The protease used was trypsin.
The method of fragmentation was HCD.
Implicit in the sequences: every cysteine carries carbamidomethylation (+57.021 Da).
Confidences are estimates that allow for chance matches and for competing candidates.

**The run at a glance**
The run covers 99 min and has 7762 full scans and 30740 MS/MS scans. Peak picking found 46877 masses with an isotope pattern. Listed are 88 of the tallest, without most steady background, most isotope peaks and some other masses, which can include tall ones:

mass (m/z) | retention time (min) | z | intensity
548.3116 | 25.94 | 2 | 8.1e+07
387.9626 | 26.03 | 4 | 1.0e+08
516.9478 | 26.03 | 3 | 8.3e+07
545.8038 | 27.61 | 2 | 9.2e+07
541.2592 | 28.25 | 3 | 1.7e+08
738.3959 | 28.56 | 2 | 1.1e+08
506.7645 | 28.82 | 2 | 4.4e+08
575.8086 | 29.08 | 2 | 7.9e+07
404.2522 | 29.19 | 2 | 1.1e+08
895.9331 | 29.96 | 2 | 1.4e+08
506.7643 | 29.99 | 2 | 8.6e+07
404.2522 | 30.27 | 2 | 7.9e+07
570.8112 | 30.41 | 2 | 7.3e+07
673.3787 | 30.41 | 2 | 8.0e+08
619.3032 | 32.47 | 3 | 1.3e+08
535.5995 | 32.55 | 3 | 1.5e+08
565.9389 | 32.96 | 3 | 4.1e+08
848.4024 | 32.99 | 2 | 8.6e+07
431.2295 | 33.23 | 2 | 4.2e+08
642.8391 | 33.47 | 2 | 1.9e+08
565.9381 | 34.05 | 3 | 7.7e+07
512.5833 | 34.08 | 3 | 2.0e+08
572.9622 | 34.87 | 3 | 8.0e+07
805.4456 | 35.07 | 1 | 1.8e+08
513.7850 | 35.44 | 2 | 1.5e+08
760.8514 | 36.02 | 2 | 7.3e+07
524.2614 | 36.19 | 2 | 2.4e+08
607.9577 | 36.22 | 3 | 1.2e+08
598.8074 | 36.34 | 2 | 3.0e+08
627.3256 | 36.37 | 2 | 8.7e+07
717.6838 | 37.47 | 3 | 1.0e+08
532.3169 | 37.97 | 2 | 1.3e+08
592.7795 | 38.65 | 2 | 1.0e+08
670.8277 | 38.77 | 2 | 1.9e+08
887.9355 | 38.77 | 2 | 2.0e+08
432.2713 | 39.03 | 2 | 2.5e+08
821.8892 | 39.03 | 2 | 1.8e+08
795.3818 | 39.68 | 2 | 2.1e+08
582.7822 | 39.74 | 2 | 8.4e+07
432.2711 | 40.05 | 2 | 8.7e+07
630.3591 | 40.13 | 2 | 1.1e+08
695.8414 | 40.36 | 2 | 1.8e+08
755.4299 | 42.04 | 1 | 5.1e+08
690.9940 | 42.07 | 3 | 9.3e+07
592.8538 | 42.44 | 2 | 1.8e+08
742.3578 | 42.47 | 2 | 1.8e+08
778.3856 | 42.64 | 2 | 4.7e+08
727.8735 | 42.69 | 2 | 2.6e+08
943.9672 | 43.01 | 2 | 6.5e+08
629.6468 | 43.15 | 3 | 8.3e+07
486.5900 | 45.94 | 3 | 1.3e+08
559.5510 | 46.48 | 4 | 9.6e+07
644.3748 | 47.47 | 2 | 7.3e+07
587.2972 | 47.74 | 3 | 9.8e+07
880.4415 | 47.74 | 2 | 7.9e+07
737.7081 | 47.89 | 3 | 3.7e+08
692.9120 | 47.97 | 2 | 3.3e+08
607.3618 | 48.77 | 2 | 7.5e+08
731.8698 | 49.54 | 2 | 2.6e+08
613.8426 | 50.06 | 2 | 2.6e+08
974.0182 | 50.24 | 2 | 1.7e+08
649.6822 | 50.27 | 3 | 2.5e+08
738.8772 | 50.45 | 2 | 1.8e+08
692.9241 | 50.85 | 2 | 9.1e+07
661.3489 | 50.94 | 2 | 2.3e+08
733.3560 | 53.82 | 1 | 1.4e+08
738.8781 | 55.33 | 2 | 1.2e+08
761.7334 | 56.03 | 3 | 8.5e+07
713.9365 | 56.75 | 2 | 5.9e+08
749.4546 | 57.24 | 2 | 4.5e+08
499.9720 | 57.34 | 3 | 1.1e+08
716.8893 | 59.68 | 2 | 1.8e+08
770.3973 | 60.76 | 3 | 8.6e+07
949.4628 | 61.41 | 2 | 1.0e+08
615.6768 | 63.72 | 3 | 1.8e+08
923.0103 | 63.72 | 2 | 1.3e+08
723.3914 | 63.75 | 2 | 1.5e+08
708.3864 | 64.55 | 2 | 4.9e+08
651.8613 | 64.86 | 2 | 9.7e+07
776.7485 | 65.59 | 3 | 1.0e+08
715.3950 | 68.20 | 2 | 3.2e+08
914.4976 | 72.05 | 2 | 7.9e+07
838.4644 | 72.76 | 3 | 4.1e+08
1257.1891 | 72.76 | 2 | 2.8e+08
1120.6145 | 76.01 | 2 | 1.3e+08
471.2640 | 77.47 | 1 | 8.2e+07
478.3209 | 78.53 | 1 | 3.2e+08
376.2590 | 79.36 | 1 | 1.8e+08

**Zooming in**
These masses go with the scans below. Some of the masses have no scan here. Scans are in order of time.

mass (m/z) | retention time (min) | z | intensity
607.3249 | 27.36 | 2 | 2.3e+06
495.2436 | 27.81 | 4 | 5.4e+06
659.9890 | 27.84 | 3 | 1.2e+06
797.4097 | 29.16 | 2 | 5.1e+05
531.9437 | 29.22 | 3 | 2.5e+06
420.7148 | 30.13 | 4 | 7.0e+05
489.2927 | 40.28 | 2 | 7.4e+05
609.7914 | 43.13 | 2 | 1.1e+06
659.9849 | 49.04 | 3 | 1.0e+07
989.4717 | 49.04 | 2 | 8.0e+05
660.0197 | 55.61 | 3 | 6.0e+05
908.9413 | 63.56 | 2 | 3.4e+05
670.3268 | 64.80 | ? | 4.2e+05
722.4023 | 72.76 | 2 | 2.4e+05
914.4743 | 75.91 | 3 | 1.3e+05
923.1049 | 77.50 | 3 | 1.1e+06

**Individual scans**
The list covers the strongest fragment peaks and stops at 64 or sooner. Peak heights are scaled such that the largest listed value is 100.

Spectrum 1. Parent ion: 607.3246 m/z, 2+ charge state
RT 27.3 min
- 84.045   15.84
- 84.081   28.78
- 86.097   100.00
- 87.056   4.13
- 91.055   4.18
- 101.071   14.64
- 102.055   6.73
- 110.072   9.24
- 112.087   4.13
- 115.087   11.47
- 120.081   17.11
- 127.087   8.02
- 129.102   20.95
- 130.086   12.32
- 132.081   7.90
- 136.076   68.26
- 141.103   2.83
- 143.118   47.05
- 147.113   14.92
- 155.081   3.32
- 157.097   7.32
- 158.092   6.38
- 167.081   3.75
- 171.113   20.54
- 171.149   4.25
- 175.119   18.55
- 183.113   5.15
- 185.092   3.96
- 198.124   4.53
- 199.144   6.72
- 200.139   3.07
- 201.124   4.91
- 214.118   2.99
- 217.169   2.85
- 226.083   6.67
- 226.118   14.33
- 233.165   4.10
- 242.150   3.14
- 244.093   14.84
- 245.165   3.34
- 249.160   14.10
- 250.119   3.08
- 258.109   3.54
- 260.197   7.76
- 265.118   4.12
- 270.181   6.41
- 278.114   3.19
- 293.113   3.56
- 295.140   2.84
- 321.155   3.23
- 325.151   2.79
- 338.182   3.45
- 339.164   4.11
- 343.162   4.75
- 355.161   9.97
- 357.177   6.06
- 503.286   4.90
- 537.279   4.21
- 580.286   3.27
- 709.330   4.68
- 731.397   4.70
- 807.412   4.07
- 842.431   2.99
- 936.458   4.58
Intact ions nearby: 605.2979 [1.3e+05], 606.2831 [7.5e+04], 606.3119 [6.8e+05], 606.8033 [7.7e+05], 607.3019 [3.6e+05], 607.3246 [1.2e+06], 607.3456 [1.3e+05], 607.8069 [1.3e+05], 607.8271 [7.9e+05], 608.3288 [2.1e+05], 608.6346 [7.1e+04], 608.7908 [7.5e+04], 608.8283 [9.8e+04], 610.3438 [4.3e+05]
Peak assignments: y1 147.11, y2 260.20, y4 503.29, y6 731.40, b2 171.11, y1-H2O 129.10, y1-NH3 130.09, y7-NH3 842.43, a2 143.12, internal EVN-H2O 325.15, internal QEV-H2O 339.16, internal EVN 343.16, internal PQE 355.16, internal QEV 357.18, E-H2O immonium 84.05, K-NH3 immonium 84.08, L/I immonium 86.10, N immonium 87.06, Q immonium 101.07, E immonium 102.06
Top candidate: GLSPQEVNELK (confidence 75%) / anything else (confidence 25%)

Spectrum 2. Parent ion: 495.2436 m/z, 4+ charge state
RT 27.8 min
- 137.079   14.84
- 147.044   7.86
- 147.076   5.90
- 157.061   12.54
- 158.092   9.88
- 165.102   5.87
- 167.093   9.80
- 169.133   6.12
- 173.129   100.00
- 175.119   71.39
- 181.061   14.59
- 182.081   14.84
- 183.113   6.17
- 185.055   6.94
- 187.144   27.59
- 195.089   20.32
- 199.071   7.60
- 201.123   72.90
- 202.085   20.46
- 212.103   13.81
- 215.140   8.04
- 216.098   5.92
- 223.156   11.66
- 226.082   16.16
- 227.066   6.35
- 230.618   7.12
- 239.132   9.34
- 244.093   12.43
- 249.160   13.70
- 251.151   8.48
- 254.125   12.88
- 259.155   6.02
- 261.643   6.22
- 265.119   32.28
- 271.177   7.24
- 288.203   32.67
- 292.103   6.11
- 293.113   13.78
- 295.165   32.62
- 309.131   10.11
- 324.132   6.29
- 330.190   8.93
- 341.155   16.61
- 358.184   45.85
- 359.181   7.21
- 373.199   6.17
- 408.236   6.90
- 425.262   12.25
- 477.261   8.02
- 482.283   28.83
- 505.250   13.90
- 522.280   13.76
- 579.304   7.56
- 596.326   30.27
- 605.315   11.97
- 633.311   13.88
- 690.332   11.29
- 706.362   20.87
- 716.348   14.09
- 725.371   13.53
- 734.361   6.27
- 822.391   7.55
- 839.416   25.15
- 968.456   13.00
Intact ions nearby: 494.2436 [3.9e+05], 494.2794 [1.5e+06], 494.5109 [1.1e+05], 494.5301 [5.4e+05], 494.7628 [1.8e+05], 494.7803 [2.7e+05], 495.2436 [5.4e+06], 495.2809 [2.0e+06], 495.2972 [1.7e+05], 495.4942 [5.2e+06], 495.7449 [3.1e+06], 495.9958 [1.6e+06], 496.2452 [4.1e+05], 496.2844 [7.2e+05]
Peak assignments: y1 175.12, y2 288.20, y3 425.26, y4 482.28, y5 596.33, y6 725.37, y7 839.42, y8 968.46, b2 202.09, b3 358.18, b4 505.25, b5 633.31, b6 734.36, y1-NH3 158.09, y2-NH3 271.18, y3-NH3 408.24, y5-NH3 579.30, y7-NH3 822.39, b2-NH3 185.06, b3-NH3 341.16, b6-H2O 716.35, a3 330.19, a4 477.26, a5 605.32, a6 706.36, internal NGH 309.13
Top candidate: SNRFQTLYENENGHIR (confidence 99%)

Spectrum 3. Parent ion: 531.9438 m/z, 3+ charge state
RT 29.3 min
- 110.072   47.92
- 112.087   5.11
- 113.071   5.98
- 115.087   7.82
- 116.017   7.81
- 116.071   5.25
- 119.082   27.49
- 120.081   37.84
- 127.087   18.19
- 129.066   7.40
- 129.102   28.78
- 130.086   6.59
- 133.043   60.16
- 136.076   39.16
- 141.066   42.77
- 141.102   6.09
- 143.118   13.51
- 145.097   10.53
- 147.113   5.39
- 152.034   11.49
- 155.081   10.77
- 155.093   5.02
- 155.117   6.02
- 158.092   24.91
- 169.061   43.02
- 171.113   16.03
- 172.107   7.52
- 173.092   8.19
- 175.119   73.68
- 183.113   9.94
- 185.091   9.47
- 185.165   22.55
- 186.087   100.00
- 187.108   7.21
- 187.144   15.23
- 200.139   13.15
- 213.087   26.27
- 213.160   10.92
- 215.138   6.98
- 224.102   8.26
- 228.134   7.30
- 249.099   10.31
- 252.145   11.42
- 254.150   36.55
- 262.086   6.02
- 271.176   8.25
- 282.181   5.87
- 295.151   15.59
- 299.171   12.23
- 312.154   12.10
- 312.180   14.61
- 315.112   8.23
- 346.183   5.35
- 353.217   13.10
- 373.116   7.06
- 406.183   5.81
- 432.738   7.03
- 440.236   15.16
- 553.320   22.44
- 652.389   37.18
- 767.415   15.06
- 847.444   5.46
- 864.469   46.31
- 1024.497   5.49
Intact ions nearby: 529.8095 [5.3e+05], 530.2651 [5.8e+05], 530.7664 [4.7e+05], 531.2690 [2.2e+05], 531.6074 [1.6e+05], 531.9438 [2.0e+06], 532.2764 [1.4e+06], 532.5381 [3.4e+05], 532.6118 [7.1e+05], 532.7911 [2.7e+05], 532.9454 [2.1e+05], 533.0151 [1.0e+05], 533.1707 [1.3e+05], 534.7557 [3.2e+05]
Peak assignments: y1 175.12, y2 312.18, y3 440.24, y4 553.32, y5 652.39, y6 767.42, y7 864.47, y7^2+ 432.74, y8 1024.50, b2 186.09, b3 299.17, y2-NH3 295.15, y7-NH3 847.44, b2-NH3 169.06, a2 158.09, a3 271.18, internal VA-CO 143.12, internal AT-CO 145.10, internal AT-H2O 155.08, internal VA 171.11, internal AT 173.09, internal PD-CO 185.09, internal LV-CO 185.17, internal NL-CO 200.14, internal PD 213.09, internal LV 213.16, internal NL 228.13, internal TC 262.09, internal PDV 312.15, internal CPD 373.12, H immonium 110.07, R-NH3 immonium 112.09, C(cam) immonium 133.04
Top candidate: ANLVATCPDVLQHR (confidence 99%)

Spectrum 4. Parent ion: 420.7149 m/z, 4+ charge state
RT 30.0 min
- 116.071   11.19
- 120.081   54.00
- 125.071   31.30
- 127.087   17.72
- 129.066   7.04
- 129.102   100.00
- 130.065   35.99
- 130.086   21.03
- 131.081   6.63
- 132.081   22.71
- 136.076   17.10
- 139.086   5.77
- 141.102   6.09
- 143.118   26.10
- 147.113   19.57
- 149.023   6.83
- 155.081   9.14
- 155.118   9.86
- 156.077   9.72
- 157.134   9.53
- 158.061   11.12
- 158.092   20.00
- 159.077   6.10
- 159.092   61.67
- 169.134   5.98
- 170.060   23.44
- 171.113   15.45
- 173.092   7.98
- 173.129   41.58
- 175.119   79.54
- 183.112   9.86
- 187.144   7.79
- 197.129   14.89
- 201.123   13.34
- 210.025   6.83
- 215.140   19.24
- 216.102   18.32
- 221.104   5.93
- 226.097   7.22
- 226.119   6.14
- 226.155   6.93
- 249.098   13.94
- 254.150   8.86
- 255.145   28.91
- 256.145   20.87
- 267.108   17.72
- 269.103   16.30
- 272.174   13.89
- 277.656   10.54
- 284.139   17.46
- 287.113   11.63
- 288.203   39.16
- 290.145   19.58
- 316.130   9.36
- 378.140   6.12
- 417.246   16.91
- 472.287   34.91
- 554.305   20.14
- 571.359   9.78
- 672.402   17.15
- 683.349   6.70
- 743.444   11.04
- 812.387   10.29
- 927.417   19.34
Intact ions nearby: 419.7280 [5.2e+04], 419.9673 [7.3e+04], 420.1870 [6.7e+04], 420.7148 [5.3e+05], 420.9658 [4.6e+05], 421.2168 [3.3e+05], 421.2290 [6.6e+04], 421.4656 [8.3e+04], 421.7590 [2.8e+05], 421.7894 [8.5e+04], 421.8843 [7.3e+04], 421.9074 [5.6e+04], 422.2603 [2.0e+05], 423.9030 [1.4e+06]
Peak assignments: y1 175.12, y2 288.20, y3 417.25, y4 554.31, y4^2+ 277.66, y5 683.35, y6 812.39, y7 927.42, b2 197.13, y1-NH3 158.09, a2 169.13, W immonium 159.09
Top candidate: VPWEIKDEEHEIR (confidence 99%)

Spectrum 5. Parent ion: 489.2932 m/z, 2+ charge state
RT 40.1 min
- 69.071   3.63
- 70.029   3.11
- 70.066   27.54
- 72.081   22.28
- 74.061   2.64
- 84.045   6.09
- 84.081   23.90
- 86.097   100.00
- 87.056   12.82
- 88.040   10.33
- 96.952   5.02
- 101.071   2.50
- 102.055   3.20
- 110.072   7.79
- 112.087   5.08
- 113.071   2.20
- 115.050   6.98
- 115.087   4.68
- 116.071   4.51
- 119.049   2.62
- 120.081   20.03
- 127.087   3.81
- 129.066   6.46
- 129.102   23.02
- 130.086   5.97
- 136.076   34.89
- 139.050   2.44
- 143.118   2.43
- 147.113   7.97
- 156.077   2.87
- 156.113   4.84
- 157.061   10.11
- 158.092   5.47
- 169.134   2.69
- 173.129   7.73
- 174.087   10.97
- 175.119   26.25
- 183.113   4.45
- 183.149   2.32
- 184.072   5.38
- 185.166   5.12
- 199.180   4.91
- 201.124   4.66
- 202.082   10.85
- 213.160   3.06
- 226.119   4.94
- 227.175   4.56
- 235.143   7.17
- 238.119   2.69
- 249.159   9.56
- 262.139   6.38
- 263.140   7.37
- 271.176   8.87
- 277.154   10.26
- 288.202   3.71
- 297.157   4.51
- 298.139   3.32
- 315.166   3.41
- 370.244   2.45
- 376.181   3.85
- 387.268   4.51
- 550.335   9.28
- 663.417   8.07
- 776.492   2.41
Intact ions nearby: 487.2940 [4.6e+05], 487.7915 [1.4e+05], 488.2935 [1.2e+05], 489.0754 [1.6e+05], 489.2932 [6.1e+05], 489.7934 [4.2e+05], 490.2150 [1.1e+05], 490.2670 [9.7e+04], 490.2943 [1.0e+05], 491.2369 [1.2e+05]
Peak assignments: y1 175.12, y2 288.20, y3 387.27, y4 550.34, y5 663.42, b2 202.08, b3 315.17, y1-NH3 158.09, y2-NH3 271.18, y3-NH3 370.24, b2-H2O 184.07, b3-H2O 297.16, b3-NH3 298.14, a1 87.06, a2 174.09, internal SL-CO 173.13, internal SL-H2O 183.11, internal VI-CO 185.17, internal LL-CO 199.18, internal SL 201.12, internal VI 213.16, internal LL 227.18, internal YV-CO 235.14, internal LY-CO 249.16, internal YV 263.14, internal LY 277.15, V immonium 72.08, L/I immonium 86.10, R-NH3 immonium 112.09, Y immonium 136.08
Top candidate: NSLLYVIR (confidence 99%)

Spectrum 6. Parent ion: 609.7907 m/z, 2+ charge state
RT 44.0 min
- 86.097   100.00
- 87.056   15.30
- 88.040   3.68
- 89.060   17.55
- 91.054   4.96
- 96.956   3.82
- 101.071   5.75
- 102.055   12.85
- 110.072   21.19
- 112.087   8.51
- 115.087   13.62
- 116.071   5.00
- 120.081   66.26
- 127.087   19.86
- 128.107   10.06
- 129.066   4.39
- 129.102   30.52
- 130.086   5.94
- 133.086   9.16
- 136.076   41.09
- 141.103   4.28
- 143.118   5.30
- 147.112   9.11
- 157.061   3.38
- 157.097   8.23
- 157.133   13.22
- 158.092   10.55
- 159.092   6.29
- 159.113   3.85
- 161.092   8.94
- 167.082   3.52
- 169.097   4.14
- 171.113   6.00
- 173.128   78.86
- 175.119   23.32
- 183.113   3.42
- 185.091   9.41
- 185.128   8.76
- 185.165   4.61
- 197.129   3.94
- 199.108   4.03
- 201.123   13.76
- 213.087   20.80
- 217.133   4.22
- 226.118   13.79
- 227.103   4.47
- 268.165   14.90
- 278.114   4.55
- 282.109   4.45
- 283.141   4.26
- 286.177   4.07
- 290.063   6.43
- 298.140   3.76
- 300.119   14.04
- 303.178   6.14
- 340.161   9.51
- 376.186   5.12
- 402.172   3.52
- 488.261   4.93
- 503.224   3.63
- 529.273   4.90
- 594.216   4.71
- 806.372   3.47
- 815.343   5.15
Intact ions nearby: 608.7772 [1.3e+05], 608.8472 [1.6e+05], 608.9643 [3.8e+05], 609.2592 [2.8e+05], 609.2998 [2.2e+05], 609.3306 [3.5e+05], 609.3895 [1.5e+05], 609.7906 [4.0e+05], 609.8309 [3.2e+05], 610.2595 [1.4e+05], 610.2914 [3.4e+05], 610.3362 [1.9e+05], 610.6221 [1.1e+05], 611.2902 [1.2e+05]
Peak assignments: y1 175.12, y3 303.18, y5 529.27, y7 806.37, b2 185.09, b3 300.12, y1-NH3 158.09, b2-H2O 167.08, b3-H2O 282.11, a2 157.10, internal PEA 298.14, L/I immonium 86.10, N immonium 87.06, D immonium 88.04, E immonium 102.06, R-NH3 immonium 112.09, Y immonium 136.08
Top candidate: SPDIYNPEAGR (confidence 55%) / anything else (confidence 45%)

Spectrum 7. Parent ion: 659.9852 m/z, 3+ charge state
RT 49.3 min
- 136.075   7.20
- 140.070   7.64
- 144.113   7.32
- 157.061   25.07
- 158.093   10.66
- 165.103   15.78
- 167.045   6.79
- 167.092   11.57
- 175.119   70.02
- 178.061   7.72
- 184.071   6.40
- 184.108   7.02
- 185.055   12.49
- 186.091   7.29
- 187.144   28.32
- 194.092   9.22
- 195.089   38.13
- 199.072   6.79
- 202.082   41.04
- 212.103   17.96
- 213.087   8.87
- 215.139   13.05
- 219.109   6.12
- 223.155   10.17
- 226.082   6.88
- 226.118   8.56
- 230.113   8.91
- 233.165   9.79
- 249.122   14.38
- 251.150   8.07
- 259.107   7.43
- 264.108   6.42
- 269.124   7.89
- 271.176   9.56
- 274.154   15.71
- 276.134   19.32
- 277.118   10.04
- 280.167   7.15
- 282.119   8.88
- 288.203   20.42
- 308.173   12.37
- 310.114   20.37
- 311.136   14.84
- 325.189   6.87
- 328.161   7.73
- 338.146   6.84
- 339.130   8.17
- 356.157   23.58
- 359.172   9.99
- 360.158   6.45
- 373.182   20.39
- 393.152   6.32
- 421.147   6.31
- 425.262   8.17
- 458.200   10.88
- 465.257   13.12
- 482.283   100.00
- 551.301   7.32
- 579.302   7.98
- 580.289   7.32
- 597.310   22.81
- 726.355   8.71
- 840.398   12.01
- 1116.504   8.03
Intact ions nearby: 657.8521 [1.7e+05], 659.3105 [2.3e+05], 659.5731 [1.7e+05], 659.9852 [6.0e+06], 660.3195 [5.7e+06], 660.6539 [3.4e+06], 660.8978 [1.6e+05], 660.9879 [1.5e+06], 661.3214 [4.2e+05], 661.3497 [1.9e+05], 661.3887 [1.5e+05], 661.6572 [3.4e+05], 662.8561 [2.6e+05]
The same neutral mass as scan 2, in a different charge state, but 21 min later. The peaks in common include scan 2's b2, y1, y2, y3 and y4.
Peak assignments: y1 175.12, y2 288.20, y3 425.26, y4 482.28, b2 202.08, y1-NH3 158.09, y2-NH3 271.18, y4-NH3 465.26, y5-NH3 579.30, b2-H2O 184.07, b2-NH3 185.06, b6-NH3^2+ 359.17, internal GHI 308.17, Y immonium 136.08
Top candidate: SNRFQTLYENENGHIR (confidence 85%) / anything else (confidence 15%)

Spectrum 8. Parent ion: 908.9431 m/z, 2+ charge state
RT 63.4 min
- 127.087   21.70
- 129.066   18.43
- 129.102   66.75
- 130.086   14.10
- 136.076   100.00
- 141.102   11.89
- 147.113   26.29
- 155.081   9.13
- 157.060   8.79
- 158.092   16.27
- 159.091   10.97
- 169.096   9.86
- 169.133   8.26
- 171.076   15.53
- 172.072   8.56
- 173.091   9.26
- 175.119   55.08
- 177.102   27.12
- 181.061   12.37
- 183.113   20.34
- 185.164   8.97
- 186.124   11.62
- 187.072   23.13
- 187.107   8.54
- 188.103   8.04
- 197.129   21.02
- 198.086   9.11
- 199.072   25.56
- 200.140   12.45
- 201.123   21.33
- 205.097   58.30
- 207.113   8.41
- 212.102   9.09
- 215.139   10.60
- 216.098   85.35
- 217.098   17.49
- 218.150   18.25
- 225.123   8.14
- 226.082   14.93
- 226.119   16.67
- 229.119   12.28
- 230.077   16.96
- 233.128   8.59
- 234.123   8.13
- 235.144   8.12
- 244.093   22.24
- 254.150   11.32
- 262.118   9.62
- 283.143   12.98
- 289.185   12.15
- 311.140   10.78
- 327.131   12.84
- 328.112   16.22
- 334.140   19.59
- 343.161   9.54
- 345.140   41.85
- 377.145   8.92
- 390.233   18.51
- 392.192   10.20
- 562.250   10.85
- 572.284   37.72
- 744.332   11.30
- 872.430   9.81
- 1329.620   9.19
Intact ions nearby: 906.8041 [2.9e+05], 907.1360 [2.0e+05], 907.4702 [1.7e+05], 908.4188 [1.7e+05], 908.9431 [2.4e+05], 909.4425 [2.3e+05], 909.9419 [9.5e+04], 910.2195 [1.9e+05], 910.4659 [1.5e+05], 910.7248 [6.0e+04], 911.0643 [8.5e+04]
Peak assignments: y1 147.11, y2 218.15, y3 289.19, y4 390.23, b2 205.10, b3 334.14, b5 562.25, y1-H2O 129.10, y1-NH3 130.09, y2-H2O 200.14, y2-NH3 201.12, a2 177.10
Top candidate: FGELDNFVGFSDVTAAK (confidence 90%)

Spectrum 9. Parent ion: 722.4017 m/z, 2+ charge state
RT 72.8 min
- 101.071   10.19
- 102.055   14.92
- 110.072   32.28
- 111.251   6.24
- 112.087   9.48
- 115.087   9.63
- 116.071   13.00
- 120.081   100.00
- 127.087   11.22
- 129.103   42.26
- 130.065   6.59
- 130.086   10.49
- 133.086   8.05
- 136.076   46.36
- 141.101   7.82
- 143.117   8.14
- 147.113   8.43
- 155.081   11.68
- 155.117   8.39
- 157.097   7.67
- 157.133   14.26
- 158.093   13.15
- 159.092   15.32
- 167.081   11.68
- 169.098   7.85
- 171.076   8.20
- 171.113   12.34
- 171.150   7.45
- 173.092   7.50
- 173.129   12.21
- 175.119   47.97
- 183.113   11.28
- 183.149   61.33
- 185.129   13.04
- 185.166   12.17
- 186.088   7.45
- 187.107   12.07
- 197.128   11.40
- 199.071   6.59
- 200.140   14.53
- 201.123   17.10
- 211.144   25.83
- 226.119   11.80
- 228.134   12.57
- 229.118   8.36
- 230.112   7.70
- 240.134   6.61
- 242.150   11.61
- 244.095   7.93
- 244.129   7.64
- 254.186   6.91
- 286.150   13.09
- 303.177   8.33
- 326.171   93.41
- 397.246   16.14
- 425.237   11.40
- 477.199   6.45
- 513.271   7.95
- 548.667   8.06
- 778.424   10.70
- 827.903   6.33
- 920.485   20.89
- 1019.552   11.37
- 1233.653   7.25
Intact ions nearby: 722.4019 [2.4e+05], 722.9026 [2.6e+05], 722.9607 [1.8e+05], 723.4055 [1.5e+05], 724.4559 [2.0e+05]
Peak assignments: y1 175.12, y2 303.18, y6 778.42, y8 920.49, y9 1019.55, y11 1233.65, b2 211.14, b3 326.17, b4 425.24, y1-NH3 158.09, y2-NH3 286.15, y4-NH3 513.27, a2 183.15, a4 397.25, internal VA-CO 143.12, internal AT-H2O 155.08, internal VA 171.11, internal AT 173.09, internal NL-CO 200.14, internal LD-CO 201.12, internal AAT-H2O 226.12, internal NL 228.13, internal LD 229.12, internal LQ 242.15, internal AAT 244.13, Q immonium 101.07, R-NH3 immonium 112.09, F immonium 120.08
Top candidate: PLDVVAATFNLQR (confidence 99%)

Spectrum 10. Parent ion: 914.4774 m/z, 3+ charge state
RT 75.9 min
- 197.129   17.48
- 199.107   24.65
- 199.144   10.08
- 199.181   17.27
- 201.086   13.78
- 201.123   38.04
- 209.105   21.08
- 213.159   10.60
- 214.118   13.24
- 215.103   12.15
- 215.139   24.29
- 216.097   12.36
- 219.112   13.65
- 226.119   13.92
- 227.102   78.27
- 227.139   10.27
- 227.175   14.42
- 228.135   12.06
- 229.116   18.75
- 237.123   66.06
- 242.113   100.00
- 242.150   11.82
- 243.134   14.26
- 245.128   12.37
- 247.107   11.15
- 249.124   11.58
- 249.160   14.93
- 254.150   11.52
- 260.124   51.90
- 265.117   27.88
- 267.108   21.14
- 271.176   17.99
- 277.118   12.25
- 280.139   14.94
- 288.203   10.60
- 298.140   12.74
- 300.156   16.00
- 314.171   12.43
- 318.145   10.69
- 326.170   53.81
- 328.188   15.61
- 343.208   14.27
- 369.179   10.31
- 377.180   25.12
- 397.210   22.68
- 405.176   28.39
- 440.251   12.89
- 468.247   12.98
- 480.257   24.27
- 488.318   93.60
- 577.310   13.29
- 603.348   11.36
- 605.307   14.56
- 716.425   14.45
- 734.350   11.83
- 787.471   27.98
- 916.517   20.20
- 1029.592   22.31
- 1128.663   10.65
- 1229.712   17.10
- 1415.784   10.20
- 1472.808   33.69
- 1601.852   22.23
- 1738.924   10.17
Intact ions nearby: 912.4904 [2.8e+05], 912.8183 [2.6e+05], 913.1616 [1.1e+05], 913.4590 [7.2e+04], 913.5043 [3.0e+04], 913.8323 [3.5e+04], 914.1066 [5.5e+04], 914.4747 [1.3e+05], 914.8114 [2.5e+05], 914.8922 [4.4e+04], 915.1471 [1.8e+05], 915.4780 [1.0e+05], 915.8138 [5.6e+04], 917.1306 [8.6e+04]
Peak assignments: y2 288.20, y4 488.32, y5 603.35, y6 716.43, y7 787.47, y8 916.52, y9 1029.59, y10 1128.66, y11 1229.71, y12 1415.78, y13 1472.81, y14 1601.85, y15 1738.92, b3 260.12, y2-NH3 271.18, b3-H2O 242.11, b4-H2O 405.18, internal VAA 242.15, internal AAH 280.14, internal EVA 300.16, internal IEA 314.17, internal PEV 326.17, internal PEVA 397.21, internal PEVAA 468.25, internal PEVAAH 605.31
Top candidate: SATYLPEVAAHEGWTVIEAIDSLIR (confidence 99%)

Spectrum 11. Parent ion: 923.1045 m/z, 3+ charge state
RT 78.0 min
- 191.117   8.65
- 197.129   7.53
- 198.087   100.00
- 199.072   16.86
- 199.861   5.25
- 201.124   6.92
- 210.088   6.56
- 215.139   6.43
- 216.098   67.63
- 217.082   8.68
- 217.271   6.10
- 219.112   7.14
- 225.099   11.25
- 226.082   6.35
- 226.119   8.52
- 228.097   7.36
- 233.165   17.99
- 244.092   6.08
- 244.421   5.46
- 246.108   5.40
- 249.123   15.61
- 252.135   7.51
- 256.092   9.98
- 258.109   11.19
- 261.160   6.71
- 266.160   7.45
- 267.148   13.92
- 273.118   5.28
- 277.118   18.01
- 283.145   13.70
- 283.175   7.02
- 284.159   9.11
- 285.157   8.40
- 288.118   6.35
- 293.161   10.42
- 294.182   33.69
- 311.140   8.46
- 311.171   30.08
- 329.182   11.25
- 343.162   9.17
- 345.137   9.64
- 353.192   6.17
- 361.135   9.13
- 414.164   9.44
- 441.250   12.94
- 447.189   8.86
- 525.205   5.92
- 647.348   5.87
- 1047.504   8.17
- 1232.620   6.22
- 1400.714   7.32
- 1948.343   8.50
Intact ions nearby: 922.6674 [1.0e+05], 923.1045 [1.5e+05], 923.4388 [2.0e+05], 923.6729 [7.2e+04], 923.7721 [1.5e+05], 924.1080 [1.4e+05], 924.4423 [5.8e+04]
Peak assignments: none
Top candidate: none found

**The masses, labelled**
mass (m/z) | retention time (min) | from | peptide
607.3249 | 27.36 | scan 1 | GLSPQEVNELK (uncertain)
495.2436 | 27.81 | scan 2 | SNRFQTLYENENGHIR
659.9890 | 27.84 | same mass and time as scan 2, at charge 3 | SNRFQTLYENENGHIR
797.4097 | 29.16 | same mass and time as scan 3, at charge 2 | ANLVATCPDVLQHR
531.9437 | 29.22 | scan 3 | ANLVATCPDVLQHR
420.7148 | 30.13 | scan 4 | VPWEIKDEEHEIR
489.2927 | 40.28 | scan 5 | NSLLYVIR
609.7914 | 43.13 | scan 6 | SPDIYNPEAGR (uncertain)
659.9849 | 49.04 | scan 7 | SNRFQTLYENENGHIR
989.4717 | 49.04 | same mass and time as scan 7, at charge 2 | SNRFQTLYENENGHIR
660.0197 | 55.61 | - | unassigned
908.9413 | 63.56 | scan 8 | FGELDNFVGFSDVTAAK
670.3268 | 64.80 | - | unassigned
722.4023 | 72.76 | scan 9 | PLDVVAATFNLQR
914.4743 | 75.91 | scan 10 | SATYLPEVAAHEGWTVIEAIDSLIR
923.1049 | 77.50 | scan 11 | unassigned